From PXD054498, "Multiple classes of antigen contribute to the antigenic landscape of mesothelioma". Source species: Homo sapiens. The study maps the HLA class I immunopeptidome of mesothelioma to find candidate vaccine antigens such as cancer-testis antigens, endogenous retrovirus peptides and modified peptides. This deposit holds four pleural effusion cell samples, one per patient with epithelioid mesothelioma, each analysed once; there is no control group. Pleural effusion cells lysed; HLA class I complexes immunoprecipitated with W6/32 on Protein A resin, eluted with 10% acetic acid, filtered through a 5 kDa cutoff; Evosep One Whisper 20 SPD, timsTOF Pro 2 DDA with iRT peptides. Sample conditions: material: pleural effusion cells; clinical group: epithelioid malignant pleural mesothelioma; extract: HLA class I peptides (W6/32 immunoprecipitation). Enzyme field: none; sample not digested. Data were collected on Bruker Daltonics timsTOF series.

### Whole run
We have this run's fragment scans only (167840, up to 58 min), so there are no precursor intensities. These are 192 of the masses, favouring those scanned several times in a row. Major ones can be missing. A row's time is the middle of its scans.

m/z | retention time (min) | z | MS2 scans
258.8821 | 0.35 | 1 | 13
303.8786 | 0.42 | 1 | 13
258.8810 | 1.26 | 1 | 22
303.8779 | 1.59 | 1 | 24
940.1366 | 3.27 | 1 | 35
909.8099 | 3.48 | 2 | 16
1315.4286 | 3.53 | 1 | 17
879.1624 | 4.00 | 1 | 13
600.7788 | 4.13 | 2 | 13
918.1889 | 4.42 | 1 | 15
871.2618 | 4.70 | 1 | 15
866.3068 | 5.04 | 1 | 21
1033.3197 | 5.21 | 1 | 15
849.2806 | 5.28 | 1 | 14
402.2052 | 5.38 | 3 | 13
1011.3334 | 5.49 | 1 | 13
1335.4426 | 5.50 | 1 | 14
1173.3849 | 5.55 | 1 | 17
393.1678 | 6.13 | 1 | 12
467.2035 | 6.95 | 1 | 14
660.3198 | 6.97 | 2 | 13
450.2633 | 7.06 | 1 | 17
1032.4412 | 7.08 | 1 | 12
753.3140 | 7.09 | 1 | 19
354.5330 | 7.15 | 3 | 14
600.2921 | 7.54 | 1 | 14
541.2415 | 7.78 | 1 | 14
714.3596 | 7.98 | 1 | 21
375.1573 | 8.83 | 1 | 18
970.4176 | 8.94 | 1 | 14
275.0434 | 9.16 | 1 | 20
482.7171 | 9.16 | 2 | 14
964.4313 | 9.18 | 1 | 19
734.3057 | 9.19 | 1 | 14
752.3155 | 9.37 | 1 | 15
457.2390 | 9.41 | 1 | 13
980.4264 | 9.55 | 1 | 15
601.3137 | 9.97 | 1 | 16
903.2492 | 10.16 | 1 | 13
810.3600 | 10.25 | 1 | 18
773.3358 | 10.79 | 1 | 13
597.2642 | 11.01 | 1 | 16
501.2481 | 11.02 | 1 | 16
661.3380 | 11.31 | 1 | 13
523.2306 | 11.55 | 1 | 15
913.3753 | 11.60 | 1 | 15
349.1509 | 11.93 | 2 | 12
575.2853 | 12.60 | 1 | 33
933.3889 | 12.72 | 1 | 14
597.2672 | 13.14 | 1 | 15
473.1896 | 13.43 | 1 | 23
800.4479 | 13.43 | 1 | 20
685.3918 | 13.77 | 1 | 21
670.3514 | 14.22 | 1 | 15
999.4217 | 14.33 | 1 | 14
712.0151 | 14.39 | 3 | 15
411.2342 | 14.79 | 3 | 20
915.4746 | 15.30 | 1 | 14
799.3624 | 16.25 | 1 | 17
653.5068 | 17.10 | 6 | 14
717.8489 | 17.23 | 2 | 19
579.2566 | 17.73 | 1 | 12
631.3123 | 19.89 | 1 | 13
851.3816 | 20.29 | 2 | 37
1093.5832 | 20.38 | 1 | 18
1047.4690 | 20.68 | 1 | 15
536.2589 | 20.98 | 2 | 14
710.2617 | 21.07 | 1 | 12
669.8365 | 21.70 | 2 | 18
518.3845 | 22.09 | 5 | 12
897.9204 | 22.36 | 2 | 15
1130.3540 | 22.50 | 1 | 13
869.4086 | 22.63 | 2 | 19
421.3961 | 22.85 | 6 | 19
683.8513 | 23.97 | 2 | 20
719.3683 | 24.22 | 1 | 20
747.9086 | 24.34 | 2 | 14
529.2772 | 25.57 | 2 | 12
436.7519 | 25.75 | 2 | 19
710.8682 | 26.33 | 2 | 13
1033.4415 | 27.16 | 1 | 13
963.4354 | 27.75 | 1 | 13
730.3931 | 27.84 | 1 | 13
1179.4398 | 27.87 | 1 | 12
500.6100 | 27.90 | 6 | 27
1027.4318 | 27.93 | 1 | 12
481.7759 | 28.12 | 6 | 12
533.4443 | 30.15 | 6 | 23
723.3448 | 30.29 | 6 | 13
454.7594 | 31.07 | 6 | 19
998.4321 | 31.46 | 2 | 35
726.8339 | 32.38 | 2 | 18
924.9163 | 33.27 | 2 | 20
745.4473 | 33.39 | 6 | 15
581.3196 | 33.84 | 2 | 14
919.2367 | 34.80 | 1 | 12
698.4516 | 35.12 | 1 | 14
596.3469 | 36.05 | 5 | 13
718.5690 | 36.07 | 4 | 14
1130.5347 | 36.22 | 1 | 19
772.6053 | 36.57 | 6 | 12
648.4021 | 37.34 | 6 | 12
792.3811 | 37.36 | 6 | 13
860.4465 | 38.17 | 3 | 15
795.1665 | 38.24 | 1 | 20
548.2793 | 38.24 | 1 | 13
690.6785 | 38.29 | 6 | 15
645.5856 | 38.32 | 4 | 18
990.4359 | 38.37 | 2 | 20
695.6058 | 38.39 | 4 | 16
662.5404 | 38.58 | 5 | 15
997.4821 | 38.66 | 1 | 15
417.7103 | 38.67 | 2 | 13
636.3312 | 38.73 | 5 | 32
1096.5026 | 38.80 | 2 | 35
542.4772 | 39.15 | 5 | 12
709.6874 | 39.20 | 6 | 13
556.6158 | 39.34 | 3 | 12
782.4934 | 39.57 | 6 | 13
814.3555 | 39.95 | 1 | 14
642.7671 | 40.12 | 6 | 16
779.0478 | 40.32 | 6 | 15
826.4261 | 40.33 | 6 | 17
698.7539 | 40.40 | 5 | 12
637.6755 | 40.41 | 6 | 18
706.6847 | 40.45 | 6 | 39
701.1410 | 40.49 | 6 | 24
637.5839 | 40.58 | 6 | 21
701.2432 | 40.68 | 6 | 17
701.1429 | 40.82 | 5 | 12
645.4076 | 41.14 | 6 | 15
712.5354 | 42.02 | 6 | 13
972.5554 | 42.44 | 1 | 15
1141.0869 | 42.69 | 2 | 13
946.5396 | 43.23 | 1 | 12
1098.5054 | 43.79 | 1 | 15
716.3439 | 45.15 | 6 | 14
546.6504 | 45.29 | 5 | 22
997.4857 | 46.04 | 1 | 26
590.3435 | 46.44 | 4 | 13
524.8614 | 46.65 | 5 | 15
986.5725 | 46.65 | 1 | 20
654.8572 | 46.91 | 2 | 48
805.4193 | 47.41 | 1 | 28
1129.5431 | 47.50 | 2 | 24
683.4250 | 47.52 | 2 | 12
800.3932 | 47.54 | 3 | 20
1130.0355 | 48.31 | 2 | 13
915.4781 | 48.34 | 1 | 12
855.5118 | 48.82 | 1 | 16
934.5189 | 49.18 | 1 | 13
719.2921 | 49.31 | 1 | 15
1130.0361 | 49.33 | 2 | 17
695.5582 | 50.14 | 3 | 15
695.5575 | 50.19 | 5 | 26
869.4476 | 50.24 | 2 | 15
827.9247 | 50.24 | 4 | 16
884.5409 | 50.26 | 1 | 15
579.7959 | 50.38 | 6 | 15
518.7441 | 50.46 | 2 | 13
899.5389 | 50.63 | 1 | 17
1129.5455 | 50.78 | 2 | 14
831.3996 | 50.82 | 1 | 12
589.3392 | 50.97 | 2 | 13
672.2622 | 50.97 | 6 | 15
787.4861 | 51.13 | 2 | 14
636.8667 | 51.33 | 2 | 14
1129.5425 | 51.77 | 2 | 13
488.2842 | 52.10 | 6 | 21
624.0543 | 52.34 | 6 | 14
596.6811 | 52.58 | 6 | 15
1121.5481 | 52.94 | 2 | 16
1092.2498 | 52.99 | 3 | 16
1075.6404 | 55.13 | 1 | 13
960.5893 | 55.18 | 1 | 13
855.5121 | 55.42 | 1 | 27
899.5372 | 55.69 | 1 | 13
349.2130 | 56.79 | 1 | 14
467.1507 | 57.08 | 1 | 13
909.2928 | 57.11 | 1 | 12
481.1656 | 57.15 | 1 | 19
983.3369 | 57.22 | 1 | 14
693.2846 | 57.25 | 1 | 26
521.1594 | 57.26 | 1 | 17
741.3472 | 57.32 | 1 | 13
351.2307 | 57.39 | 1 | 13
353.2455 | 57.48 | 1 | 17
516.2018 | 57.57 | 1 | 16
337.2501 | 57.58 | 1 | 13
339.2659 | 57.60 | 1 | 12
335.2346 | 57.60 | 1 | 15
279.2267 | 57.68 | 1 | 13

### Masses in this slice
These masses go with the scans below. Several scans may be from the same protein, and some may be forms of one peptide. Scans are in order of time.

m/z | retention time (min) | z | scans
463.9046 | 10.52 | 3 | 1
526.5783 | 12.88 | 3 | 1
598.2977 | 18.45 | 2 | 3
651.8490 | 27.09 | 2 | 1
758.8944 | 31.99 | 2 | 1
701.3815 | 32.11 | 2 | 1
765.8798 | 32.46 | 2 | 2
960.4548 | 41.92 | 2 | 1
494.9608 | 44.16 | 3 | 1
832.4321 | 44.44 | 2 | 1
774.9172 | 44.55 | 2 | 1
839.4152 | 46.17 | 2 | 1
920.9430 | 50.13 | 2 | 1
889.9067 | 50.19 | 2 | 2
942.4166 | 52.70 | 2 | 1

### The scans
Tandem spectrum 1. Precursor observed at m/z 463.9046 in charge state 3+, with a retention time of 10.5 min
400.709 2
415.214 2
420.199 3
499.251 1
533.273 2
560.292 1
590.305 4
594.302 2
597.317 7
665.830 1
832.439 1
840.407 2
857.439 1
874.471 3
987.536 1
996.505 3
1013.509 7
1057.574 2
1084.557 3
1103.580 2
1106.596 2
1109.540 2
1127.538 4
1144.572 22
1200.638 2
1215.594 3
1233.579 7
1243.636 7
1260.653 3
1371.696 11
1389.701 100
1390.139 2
Fragment annotation: {"b6^2": 400.709, "y3": 420.199, "y4": 533.273, "y5": 590.305, "b7-NH3": 840.407, "b7": 857.439, "y7": 874.471, "y8-NH3": 1013.509, "b9": 1084.557, "y9-NH3": 1144.572, "b10": 1215.594, "y10-NH3": 1243.636, "y10": 1260.653, "p": 1389.701}
Best match: EVMRQRGINMR
Est. probability: 0.99
From: Clustered mitochondria protein homolog (CLUH, O75153)

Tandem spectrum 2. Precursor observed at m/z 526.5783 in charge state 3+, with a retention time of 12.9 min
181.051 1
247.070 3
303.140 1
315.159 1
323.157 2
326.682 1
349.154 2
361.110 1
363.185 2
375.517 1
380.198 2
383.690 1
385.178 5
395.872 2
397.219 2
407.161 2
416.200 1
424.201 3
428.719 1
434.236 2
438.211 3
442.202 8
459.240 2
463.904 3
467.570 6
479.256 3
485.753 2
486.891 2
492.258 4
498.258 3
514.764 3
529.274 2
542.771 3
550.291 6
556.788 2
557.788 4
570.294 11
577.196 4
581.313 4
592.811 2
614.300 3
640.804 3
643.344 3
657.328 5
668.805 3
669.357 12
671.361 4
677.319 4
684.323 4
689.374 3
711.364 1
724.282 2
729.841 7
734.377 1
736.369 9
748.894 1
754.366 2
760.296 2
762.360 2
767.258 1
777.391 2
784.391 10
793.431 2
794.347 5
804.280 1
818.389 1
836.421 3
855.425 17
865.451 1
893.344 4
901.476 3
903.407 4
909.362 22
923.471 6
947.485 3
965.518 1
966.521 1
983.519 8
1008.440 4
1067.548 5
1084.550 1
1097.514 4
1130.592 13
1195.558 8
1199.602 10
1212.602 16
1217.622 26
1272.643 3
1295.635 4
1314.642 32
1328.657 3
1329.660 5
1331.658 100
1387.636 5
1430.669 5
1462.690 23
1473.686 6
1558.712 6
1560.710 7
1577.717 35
Fragment annotation: {"b2": 247.070, "int(KAD)": 315.159, "int(NSF)": 349.154, "b3": 361.110, "int(KGHG)": 380.198, "y8-H2O^2": 383.690, "y4": 385.178, "y5-H2O": 424.201, "int(SFKA)": 434.236, "y5": 442.202, "y10^2": 492.258, "y11-H2O^2": 556.788, "y6": 570.294, "b5-H2O": 577.196, "y13-H2O^2": 657.328, "y7": 669.357, "b14^2": 729.841, "y8": 784.391, "b7": 794.347, "y9": 855.425, "b8": 909.362, "y10-H2O": 965.518, "y10-H2O+i": 966.521, "y10": 983.519, "b9": 1008.440, "y11": 1130.592, "y12-H2O": 1199.602, "y12": 1217.622, "y13-NH3": 1314.642, "y13": 1331.658, "b13": 1387.636, "y14": 1462.690, "p": 1577.717}
Best match: DMNSFKADVKGHGAT
Est. probability: 0.99
From: Inter-alpha-trypsin inhibitor heavy chain H3 (ITIH3, Q06033)

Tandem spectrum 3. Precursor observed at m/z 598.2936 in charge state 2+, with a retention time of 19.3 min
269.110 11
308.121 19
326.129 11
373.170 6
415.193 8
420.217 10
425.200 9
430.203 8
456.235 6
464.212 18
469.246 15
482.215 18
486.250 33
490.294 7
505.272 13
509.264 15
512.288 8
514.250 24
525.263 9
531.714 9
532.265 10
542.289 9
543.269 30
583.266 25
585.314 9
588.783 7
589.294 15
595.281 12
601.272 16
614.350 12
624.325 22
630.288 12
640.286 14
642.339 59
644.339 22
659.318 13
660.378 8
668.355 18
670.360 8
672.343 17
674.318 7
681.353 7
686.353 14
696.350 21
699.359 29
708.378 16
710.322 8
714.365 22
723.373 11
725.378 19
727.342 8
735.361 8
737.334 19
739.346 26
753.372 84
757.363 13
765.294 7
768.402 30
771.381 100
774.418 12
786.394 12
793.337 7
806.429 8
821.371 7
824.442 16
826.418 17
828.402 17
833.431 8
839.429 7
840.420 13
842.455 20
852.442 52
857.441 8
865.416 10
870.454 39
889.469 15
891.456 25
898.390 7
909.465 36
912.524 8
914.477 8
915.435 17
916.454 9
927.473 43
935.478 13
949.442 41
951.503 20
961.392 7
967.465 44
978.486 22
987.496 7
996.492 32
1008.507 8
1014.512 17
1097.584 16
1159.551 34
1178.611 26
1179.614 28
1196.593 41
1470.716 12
Fragment annotation: {"y2": 269.110, "y3-H2O": 308.121, "y3": 326.129, "int(KED)": 373.170, "y4": 425.200, "y5-H2O": 464.212, "y5": 482.215, "b4": 486.250, "y10-NH3^2": 525.263, "b5-H2O": 583.266, "p-H2O^2": 589.294, "y6": 595.281, "b5": 601.272, "b6-H2O": 696.350, "y7": 710.322, "b6": 714.365, "b7-H2O": 753.372, "b7": 771.381, "y8-H2O": 821.371, "a8": 842.455, "b8-H2O": 852.442, "b8": 870.454, "b9-H2O": 909.465, "b9": 927.473, "y9-H2O": 949.442, "y9": 967.465, "b10-H2O": 996.492, "b10": 1014.512}
Best match: EVKEDIGVGSY
Est. probability: 0.99
From: Ribosomal protein S6 kinase alpha-3 (RPS6KA3, P51812)

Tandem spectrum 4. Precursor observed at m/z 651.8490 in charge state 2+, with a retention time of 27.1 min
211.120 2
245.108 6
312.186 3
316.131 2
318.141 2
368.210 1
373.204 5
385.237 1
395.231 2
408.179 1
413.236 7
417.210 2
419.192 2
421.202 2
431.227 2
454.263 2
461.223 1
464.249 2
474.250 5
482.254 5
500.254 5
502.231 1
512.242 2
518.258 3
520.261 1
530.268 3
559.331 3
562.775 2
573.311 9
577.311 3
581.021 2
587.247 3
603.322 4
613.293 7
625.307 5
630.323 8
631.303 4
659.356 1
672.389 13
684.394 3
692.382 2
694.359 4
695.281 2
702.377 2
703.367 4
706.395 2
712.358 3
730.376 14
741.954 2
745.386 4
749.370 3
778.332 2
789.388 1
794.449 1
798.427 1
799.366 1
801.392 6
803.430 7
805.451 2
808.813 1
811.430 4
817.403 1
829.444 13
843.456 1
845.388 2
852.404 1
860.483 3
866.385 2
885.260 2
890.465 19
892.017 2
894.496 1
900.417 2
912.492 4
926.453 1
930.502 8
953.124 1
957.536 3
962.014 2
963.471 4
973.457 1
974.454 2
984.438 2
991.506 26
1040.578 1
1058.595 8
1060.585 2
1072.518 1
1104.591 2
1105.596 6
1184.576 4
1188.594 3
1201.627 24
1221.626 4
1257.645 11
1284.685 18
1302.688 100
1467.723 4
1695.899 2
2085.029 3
Fragment annotation: {"y2": 245.108, "b3": 312.186, "int(SMV)": 318.141, "y3": 373.204, "a4": 385.237, "b4-H2O": 395.231, "b4": 413.236, "int(SMVV)": 417.210, "int(TSMV)": 419.192, "int(MVVT)": 431.227, "y4": 474.250, "b5-H2O": 482.254, "b5": 500.254, "int(PLTSM)": 530.268, "y5": 573.311, "b6-H2O": 613.293, "b6": 631.303, "y6": 672.389, "a7": 702.377, "b7-H2O": 712.358, "b7": 730.376, "y7": 803.430, "b8-H2O": 811.430, "b8": 829.444, "y8": 890.465, "b9-H2O": 912.492, "b9": 930.502, "y9-NH3": 974.454, "y9": 991.506, "b10-H2O": 1040.578, "b10": 1058.595, "y10": 1104.591, "y11-NH3": 1184.576, "y11": 1201.627, "p": 1302.688}
Best match: TPLTSMVVTKPE
Est. probability: 0.99
From: Inter-alpha-trypsin inhibitor heavy chain H3 (ITIH3, Q06033)

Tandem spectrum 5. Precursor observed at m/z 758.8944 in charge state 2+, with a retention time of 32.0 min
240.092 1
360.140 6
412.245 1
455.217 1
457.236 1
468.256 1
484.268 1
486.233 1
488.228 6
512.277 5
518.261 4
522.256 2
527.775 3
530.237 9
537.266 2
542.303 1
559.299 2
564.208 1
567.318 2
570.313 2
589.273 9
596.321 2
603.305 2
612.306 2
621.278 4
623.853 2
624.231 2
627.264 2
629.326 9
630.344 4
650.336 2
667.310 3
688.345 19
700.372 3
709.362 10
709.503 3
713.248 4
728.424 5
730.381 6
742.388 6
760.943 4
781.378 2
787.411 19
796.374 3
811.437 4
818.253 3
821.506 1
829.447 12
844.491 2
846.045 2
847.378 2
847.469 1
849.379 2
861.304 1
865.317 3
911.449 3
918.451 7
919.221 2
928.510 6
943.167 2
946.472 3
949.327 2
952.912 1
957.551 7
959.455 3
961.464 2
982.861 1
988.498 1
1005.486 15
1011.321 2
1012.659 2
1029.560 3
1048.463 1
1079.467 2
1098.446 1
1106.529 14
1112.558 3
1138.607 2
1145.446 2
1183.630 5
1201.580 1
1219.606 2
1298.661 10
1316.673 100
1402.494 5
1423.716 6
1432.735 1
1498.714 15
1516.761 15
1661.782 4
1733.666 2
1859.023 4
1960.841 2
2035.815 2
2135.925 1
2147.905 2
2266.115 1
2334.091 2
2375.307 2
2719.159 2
Fragment annotation: {"y3": 360.140, "y4": 488.228, "b11-H2O^2": 570.313, "y5": 589.273, "int(PLTSMV)": 629.326, "y12-NH3^2": 650.336, "y6": 688.345, "y13^2": 709.362, "b7": 730.381, "y7": 787.411, "b8-H2O": 811.437, "b8": 829.447, "y8": 918.451, "b9": 928.510, "y9": 1005.486, "b10": 1029.560, "y10": 1106.529, "y11-H2O": 1201.580, "y11": 1219.606, "y12-H2O": 1298.661, "y12": 1316.673, "p": 1516.761}
Best match: VTPLTSMVVTKPED
Est. probability: 0.99
From: Inter-alpha-trypsin inhibitor heavy chain H3 (ITIH3, Q06033)

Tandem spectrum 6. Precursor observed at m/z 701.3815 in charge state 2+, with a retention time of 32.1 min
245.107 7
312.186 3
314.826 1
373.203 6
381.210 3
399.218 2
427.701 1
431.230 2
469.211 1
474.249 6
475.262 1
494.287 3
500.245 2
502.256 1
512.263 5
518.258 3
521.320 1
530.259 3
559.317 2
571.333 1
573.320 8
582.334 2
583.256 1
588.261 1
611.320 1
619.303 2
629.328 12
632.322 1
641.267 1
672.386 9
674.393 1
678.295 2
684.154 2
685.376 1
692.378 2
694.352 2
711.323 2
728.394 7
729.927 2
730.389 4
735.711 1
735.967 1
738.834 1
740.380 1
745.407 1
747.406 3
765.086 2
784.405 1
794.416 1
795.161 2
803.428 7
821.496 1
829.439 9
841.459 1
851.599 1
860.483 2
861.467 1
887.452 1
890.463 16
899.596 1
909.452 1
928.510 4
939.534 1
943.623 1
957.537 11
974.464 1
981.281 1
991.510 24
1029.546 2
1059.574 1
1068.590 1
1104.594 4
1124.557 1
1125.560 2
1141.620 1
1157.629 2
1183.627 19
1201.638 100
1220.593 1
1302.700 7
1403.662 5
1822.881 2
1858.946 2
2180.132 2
Compared with scan 4, the neutral mass is about 99.06 Da heavier. Recurring here: scan 4's y4, y5, y6, y7, y8, y9, y10 and y11. Shifted by that mass: that scan's b7 to 829.439 (b8 here), b8 to 928.510 (b9 here), b9 to 1029.546 (b10 here).
Fragment annotation: {"y2": 245.107, "int(TPL)": 312.186, "y3": 373.203, "int(PLTS)": 399.218, "int(MVVT)": 431.230, "y4": 474.249, "b5-H2O": 494.287, "int(PLTSM)": 530.259, "y5": 573.320, "int(PLTSMV)": 629.328, "y6": 672.386, "p-H2O^2": 692.378, "b7": 730.389, "y7": 803.428, "b8": 829.439, "y8": 890.463, "b9": 928.510, "y9-NH3": 974.464, "y9": 991.510, "b10": 1029.546, "y10": 1104.594, "b11": 1157.629, "y11-H2O": 1183.627, "y11": 1201.638, "y12": 1302.700}
Best match: VTPLTSMVVTKPE
Est. probability: 0.99
From: Inter-alpha-trypsin inhibitor heavy chain H3 (ITIH3, Q06033)

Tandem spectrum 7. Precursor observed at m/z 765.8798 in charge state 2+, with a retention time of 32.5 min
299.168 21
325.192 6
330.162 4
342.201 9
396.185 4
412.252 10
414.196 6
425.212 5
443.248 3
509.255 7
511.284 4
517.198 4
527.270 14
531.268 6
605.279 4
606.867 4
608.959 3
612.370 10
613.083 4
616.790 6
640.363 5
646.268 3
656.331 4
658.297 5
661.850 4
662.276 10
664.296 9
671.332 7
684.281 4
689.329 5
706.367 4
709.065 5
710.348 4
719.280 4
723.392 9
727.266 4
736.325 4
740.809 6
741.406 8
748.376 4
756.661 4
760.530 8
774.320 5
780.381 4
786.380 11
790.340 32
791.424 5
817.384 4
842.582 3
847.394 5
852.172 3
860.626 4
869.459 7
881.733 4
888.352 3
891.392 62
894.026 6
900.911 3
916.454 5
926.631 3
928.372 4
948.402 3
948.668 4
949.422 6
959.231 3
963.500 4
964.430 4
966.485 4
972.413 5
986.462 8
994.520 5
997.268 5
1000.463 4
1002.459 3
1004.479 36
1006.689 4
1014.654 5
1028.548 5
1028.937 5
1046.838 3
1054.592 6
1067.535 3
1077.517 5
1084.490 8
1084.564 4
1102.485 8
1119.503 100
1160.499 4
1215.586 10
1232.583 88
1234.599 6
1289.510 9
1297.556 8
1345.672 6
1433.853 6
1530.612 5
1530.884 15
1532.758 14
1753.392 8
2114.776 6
Fragment annotation: {"b3": 299.168, "int(DLT)": 330.162, "int(ILD)": 342.201, "b4": 412.252, "int(LDLT)": 443.248, "b5-H2O": 509.255, "b5": 527.270, "a6": 612.370, "y10^2": 616.790, "b6": 640.363, "y5": 662.276, "b7-H2O": 723.392, "b7": 741.406, "y6": 790.340, "b8": 869.459, "y7": 891.392, "b9-NH3": 966.485, "y8-H2O": 986.462, "y8": 1004.479, "b10-NH3": 1067.535, "b10": 1084.564, "y9-NH3": 1102.485, "y9": 1119.503, "y10-NH3": 1215.586, "y10": 1232.583, "y11": 1345.672}
Best match: NAILDLTQNTYQH
Est. probability: 0.99
From: Inter-alpha-trypsin inhibitor heavy chain H3 (ITIH3, Q06033)

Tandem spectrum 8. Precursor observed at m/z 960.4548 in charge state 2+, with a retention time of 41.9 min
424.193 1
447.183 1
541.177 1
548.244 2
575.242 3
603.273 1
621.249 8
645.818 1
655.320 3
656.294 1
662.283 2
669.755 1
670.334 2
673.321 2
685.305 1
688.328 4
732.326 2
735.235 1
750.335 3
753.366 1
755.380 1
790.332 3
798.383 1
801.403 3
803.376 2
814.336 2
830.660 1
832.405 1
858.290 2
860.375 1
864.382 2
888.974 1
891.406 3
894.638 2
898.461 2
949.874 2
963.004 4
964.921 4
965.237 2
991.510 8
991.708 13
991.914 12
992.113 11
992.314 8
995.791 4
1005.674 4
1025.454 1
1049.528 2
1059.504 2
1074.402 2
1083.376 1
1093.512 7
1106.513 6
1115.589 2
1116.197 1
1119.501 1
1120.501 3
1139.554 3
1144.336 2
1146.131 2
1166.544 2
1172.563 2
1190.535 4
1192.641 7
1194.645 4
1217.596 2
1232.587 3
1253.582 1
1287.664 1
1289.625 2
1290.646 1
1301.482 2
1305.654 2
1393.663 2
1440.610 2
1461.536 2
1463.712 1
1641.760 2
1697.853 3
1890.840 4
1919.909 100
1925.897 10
Compared with scan 7, the neutral mass is about 389.15 Da heavier. The peaks in common include scan 7's y5, y6, y7, y9 and y10. Moved by the same mass: scan 7's b3 to 688.328 (b6 here), b4 to 801.403 (b7 here).
Fragment annotation: {"y4": 548.244, "b5": 575.242, "y5": 662.283, "y11^2": 673.321, "b6": 688.328, "y6": 790.332, "b7": 801.403, "y7": 891.406, "y9": 1119.501, "y10": 1232.587, "y14-H2O": 1641.760, "p": 1919.909}
Best match: YPENAILDLTQNTYQH
Est. probability: 0.90
From: Inter-alpha-trypsin inhibitor heavy chain H3 (ITIH3, Q06033)

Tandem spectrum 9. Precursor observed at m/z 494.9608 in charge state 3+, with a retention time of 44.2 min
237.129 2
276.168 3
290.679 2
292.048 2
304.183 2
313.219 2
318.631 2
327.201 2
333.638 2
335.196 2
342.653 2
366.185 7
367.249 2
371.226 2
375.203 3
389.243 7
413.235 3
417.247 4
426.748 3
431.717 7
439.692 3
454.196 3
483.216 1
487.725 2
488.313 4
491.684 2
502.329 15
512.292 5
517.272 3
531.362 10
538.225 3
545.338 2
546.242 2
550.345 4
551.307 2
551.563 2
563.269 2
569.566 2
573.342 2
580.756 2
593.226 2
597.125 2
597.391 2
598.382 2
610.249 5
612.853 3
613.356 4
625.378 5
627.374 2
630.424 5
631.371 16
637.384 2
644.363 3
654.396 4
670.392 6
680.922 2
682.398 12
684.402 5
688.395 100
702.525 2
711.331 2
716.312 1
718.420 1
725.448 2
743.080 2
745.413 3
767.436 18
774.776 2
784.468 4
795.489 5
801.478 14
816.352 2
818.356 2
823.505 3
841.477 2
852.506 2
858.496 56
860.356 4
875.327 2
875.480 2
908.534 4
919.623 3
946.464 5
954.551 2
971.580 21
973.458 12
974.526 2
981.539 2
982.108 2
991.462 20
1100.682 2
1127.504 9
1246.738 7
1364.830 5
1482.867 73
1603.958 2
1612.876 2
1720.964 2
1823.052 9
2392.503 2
Fragment annotation: {"b2": 237.129, "y2": 276.168, "b5-H2O^2": 304.183, "b3-H2O": 366.185, "y3": 389.243, "int(IGEL)": 413.235, "b8^2": 426.748, "int(VFKI)": 488.313, "y4": 502.329, "b4": 512.292, "y10^2": 550.345, "y5-H2O": 613.356, "b5": 625.378, "y5": 631.371, "a6": 654.396, "y6-H2O": 670.392, "b6": 682.398, "y6": 688.395, "b7": 795.489, "y7": 801.478, "y8-NH3": 841.477, "b8": 852.506, "y8": 858.496, "y9-NH3": 954.551, "y9": 971.580, "b9": 981.539, "y11": 1246.738, "p": 1482.867}
Best match: HVFKIGIGELITR
Est. probability: 0.99
From: Clustered mitochondria protein homolog (CLUH, O75153)

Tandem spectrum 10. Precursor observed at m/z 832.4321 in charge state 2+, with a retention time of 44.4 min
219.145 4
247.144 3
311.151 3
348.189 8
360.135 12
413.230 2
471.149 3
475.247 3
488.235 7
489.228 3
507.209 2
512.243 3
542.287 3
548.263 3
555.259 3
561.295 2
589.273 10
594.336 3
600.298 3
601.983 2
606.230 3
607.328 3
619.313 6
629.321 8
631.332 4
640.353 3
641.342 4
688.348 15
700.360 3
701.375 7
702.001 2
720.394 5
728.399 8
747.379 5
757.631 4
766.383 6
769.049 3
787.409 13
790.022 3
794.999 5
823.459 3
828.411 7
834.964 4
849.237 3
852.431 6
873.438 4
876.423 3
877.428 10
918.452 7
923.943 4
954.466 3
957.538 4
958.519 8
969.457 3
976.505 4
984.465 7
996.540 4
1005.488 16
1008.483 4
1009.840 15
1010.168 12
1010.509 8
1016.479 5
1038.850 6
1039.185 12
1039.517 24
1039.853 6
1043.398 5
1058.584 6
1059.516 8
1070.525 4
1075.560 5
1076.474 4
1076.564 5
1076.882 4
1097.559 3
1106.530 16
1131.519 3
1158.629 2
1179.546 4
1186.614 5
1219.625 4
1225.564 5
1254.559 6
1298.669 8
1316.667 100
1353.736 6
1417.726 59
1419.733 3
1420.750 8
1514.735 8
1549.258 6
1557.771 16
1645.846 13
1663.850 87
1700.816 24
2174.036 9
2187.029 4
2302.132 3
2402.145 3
Compared with scan 5, the neutral mass is about 147.08 Da heavier. Recurring here: that scan's y5, y6, y7, y8, y9, y10, y11 and y12. Shifted by that mass: that scan's b8 to 976.505 (b9 here).
Fragment annotation: {"a2": 219.145, "b2": 247.144, "b3": 348.189, "y3": 360.135, "int(TPLT)": 413.230, "y4": 488.235, "y5": 589.273, "int(PLTSMV)": 629.321, "b6-H2O": 641.342, "y6": 688.348, "y13-H2O^2": 700.360, "b13^2": 701.375, "b7-H2O": 728.399, "y7": 787.409, "b8": 877.428, "y8": 918.452, "b9-H2O": 958.519, "b9": 976.505, "y9": 1005.488, "b10": 1075.560, "b10+i": 1076.564, "y10": 1106.530, "b11-H2O": 1158.629, "y11": 1219.625, "y12-H2O": 1298.669, "y12": 1316.667, "y13": 1417.726, "p": 1663.850}
Best match: FVTPLTSMVVTKPED
Est. probability: 0.99
From: Inter-alpha-trypsin inhibitor heavy chain H3 (ITIH3, Q06033)

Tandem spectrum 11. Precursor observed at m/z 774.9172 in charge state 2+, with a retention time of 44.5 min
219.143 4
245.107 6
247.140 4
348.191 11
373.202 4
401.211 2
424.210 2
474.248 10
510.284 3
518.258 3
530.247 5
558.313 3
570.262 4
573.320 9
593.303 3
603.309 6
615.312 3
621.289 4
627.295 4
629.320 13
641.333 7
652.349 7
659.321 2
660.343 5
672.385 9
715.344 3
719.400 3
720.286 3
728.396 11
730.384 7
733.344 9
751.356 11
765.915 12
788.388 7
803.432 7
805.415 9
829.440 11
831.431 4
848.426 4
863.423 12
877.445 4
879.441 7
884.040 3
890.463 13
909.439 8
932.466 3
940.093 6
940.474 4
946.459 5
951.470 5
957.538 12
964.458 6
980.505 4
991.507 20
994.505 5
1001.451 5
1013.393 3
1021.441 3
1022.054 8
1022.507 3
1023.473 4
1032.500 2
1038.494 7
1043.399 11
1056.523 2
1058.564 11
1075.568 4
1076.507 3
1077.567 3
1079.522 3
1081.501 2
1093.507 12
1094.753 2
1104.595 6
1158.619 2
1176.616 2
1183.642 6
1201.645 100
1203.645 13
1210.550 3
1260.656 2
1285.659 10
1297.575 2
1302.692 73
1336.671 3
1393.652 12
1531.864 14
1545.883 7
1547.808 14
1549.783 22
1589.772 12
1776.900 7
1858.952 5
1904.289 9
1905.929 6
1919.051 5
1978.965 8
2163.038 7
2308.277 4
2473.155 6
Against scan 10, this peptide measures about 115.03 Da lighter. Recurring here: scan 10's b2, b3, b8 and b10. Shifted by that mass: scan 10's y3 to 245.107 (y2 here), y4 to 373.202 (y3 here), y5 to 474.248 (y4 here), y6 to 573.320 (y5 here), y7 to 672.385 (y6 here).
Fragment annotation: {"a2": 219.143, "y2": 245.107, "b2": 247.140, "b3": 348.191, "y3": 373.202, "y4": 474.248, "b5": 558.313, "y5": 573.320, "int(PLTSMV)": 629.320, "y6": 672.385, "b7-H2O": 728.396, "p-H2O^2": 765.915, "y7": 803.432, "b8": 877.445, "y8": 890.463, "y9": 991.507, "b10": 1075.568, "y10": 1104.595, "b11-H2O": 1158.619, "b11": 1176.616, "y11-H2O": 1183.642, "y11": 1201.645, "y12-NH3": 1285.659, "y12": 1302.692}
Best match: FVTPLTSMVVTKPE
Est. probability: 0.99
From: Inter-alpha-trypsin inhibitor heavy chain H3 (ITIH3, Q06033)

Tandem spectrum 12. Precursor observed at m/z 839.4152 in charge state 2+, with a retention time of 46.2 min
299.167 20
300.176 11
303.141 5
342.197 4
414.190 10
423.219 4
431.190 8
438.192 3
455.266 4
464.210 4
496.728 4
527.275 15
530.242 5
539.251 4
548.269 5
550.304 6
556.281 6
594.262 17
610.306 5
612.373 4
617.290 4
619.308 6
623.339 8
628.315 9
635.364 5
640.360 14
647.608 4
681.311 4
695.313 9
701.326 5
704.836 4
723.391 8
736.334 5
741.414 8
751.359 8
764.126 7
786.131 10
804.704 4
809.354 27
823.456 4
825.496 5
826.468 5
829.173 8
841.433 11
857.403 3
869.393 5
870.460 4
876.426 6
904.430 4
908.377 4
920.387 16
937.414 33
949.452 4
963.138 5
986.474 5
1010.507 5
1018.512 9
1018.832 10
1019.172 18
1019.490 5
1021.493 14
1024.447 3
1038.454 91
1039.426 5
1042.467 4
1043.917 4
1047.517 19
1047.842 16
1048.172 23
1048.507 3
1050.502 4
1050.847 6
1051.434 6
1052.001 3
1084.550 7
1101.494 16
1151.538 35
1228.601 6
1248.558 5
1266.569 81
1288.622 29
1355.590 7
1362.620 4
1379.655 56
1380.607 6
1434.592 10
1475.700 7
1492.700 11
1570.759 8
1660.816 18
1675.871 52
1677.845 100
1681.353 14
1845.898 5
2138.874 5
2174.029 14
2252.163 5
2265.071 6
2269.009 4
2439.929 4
Compared with scan 7, this peptide measures about 147.07 Da heavier. Shared peaks include scan 7's b3, b5, b6, b7 and b10. Moved by the same mass: that scan's y5 to 809.354 (y6 here), y6 to 937.414 (y7 here), y7 to 1038.454 (y8 here), y8 to 1151.538 (y9 here), y9 to 1266.569 (y10 here).
Fragment annotation: {"b3": 299.167, "y2": 303.141, "int(ILD)": 342.197, "y3": 431.190, "b5": 527.275, "y4": 594.262, "a6": 612.373, "b6-NH3": 623.339, "b6": 640.360, "y11-H2O^2": 681.311, "y5": 695.313, "b7-H2O": 723.391, "b7": 741.414, "y6": 809.354, "y7-NH3": 920.387, "y7": 937.414, "y8": 1038.454, "b10": 1084.550, "y9": 1151.538, "y10-H2O": 1248.558, "y10": 1266.569, "y11-NH3": 1362.620, "y11": 1379.655, "y12-NH3": 1475.700, "y12": 1492.700}
Best match: NAILDLTQNTYQHF
Est. probability: 0.99
From: Inter-alpha-trypsin inhibitor heavy chain H3 (ITIH3, Q06033)

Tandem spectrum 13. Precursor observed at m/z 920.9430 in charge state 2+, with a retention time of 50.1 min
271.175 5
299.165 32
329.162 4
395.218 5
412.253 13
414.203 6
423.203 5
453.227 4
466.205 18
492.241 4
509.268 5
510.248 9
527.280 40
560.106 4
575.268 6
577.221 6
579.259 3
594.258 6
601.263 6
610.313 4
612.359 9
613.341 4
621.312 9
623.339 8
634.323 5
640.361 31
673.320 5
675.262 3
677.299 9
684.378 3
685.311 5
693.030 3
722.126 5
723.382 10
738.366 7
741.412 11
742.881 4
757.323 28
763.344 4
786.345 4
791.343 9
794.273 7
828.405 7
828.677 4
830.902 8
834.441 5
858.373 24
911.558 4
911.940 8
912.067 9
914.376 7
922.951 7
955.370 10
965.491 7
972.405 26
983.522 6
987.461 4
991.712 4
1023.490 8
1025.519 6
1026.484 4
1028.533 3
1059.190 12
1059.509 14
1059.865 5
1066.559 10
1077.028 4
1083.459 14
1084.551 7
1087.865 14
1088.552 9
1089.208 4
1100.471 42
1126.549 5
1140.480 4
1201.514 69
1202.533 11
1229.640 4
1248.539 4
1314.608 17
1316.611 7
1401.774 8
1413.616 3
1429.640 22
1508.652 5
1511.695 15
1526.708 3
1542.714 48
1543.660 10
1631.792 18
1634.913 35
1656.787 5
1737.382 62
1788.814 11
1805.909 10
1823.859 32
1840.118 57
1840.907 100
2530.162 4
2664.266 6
Against scan 12, the neutral mass is about 163.06 Da heavier. The peaks in common include that scan's b3, b5, b6, b7 and b10. Shifted by that mass: that scan's y2 to 466.205 (y3 here), y3 to 594.258 (y4 here), y4 to 757.323 (y5 here), y5 to 858.373 (y6 here), y6 to 972.405 (y7 here).
Fragment annotation: {"a3": 271.175, "b3": 299.165, "b4-NH3": 395.218, "b4": 412.253, "y3": 466.205, "b5-H2O": 509.268, "b5-NH3": 510.248, "b5": 527.280, "y4": 594.258, "y9^2": 601.263, "a6": 612.359, "b6-NH3": 623.339, "b6": 640.361, "b7-H2O": 723.382, "b7": 741.412, "y5": 757.323, "y12-NH3^2": 763.344, "y13^2": 828.405, "y6": 858.373, "p-H2O^2": 911.940, "y7-NH3": 955.370, "b9-H2O": 965.491, "y7": 972.405, "b9": 983.522, "b10-H2O": 1066.559, "y8-NH3": 1083.459, "b10": 1084.551, "y8": 1100.471, "y9": 1201.514, "y9+i": 1202.533, "y10": 1314.608, "y11": 1429.640, "y12": 1542.714}
Best match: NAILDLTQNTYQHFY
Est. probability: 0.99
From: Inter-alpha-trypsin inhibitor heavy chain H3 (ITIH3, Q06033)

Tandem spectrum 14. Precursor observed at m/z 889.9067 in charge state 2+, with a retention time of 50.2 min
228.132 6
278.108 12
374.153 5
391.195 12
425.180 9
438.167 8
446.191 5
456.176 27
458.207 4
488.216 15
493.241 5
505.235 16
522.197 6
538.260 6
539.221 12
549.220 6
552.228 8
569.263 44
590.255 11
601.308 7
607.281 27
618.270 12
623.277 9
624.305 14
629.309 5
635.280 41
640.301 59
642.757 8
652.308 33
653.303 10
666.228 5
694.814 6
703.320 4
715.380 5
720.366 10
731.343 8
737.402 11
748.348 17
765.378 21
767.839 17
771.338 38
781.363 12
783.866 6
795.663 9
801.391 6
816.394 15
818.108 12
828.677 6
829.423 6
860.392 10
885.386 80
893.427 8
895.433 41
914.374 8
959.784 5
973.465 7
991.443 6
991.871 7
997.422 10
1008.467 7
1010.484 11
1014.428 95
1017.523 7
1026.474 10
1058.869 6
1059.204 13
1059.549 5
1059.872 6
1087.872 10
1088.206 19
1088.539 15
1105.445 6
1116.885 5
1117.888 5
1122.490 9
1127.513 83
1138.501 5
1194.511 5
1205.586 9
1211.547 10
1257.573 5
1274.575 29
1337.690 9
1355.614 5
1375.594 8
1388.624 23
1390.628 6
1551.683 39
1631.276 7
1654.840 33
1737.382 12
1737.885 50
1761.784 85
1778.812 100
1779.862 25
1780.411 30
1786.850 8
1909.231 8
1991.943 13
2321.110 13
Fragment annotation: {"b2": 228.132, "int(NY)": 278.108, "b3": 391.195, "int(YNF)": 425.180, "y4-H2O": 438.167, "y4": 456.176, "b4-NH3": 488.216, "b4": 505.235, "int(YNFL)": 538.260, "int(NYNF)": 539.221, "y5-NH3": 552.228, "y5": 569.263, "y6-NH3": 623.277, "a5": 624.305, "b5-NH3": 635.280, "y6": 640.301, "b5": 652.308, "b5+i": 653.303, "y12^2": 694.814, "a6": 737.402, "b6-NH3": 748.348, "b6": 765.378, "y13-NH3^2": 767.839, "y7": 771.338, "y8": 885.386, "b8-NH3": 991.443, "b8": 1008.467, "y9": 1014.428, "b9-NH3": 1122.490, "y10": 1127.513, "y11-NH3": 1257.573, "y11": 1274.575, "y12": 1388.624, "y13": 1551.683, "p": 1778.812}
Best match: LNYNFLENMALENHG
Est. probability: 0.99
From: Inter-alpha-trypsin inhibitor heavy chain H3 (ITIH3, Q06033)

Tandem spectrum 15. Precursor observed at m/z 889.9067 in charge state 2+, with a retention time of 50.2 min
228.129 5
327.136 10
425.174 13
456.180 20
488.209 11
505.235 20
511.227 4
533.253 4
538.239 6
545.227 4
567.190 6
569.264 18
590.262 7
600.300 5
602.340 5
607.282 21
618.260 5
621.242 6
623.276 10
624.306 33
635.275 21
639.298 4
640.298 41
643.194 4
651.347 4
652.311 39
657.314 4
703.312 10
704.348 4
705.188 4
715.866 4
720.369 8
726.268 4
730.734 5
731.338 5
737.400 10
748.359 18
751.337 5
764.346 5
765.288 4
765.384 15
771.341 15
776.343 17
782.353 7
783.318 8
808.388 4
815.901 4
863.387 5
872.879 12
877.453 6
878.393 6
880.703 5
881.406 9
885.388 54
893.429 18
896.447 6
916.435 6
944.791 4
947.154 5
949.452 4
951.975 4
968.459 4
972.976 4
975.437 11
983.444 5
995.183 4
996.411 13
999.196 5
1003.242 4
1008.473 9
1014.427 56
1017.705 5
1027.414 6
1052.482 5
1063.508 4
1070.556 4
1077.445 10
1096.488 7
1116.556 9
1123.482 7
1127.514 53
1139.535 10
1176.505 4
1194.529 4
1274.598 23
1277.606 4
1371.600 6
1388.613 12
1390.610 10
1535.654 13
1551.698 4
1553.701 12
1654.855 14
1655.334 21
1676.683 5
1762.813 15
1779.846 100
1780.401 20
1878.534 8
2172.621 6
Same precursor as scan 14 and at about the same time. Shared peaks include scan 14's y6, y7, y8, y9, y10, y11, y12 and y13.
Fragment annotation: {"b2": 228.129, "y3": 327.136, "int(YNF)": 425.174, "y4": 456.180, "b4-NH3": 488.209, "b4": 505.235, "y5": 569.264, "y6-NH3": 623.276, "a5": 624.306, "b5-NH3": 635.275, "y6": 640.298, "b5": 652.311, "a6": 737.400, "b6-NH3": 748.359, "b6": 765.384, "y7": 771.341, "y13^2": 776.343, "p-NH3^2": 881.406, "y8": 885.388, "y9-H2O": 996.411, "b8": 1008.473, "y9": 1014.427, "y10": 1127.514, "b9": 1139.535, "y11": 1274.598, "y12-NH3": 1371.600, "y12": 1388.613, "y13": 1551.698}
Best match: LNYNFLENMALENHG
Est. probability: 0.99
From: Inter-alpha-trypsin inhibitor heavy chain H3 (ITIH3, Q06033)

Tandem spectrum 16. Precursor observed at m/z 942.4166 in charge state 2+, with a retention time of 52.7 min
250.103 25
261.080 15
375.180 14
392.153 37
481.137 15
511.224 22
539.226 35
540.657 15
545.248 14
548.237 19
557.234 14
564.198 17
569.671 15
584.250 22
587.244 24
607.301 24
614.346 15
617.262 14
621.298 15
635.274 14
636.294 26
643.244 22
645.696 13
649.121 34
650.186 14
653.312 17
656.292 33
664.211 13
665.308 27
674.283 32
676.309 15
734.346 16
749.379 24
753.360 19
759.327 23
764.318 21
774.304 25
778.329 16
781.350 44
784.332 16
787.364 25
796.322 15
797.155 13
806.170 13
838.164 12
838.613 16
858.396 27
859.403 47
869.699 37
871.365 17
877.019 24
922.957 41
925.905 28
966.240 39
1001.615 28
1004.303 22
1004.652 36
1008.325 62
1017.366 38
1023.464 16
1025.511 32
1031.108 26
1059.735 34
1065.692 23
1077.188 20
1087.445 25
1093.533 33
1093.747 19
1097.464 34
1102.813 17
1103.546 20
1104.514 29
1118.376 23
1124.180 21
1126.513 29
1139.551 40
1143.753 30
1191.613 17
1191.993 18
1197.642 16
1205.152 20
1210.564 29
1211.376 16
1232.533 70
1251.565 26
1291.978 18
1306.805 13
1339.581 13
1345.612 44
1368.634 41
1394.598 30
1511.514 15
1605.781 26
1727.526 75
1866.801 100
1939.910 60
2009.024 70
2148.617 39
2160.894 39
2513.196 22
Fragment annotation: {"b2-NH3": 261.080, "b3": 392.153, "a4": 511.224, "b4": 539.226, "y5": 545.248, "b5-NH3": 635.274, "y6-H2O": 656.292, "y6": 674.283, "a6": 753.360, "b6-NH3": 764.318, "b6": 781.350, "y7": 787.364, "y8": 858.396, "b9": 1097.464, "b10": 1210.564, "y11": 1232.533, "b11": 1339.581, "y12": 1345.612}
Best match: NYNFLENMALENHGFA
Est. probability: 0.98
From: Inter-alpha-trypsin inhibitor heavy chain H3 (ITIH3, Q06033)

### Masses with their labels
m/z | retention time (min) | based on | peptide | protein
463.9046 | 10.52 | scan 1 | EVMRQRGINMR | CLUH
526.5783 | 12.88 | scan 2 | DMNSFKADVKGHGAT | ITIH3
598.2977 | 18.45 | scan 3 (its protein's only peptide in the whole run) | EVKEDIGVGSY | RPS6KA3 (rests on one peptide)
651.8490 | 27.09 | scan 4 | TPLTSMVVTKPE | ITIH3
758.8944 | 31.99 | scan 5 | VTPLTSMVVTKPED | ITIH3
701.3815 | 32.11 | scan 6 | VTPLTSMVVTKPE | ITIH3
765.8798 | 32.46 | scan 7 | NAILDLTQNTYQH | ITIH3
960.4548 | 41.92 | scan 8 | YPENAILDLTQNTYQH | ITIH3
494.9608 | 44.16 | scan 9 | HVFKIGIGELITR | CLUH
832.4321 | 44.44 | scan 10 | FVTPLTSMVVTKPED | ITIH3
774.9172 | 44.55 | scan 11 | FVTPLTSMVVTKPE | ITIH3
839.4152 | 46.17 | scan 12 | NAILDLTQNTYQHF | ITIH3
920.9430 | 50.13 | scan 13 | NAILDLTQNTYQHFY | ITIH3
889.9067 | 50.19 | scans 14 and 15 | LNYNFLENMALENHG | ITIH3
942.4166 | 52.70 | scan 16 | NYNFLENMALENHGFA | ITIH3

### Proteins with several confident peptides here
- Scans 1 and 9: 2 peptides of Clustered mitochondria protein homolog (CLUH, O75153). These scans cover residues 777-787 and 807-819 of its 1309 residues.
- Scans 2, 4, 5, 6, 7, 8, 10, 11, 12, 13, 14, 15 and 16: 12 peptides of Inter-alpha-trypsin inhibitor heavy chain H3 (ITIH3, Q06033). These scans cover residues 431-447, 479-496, 511-525 and 594-608 of its 890 residues.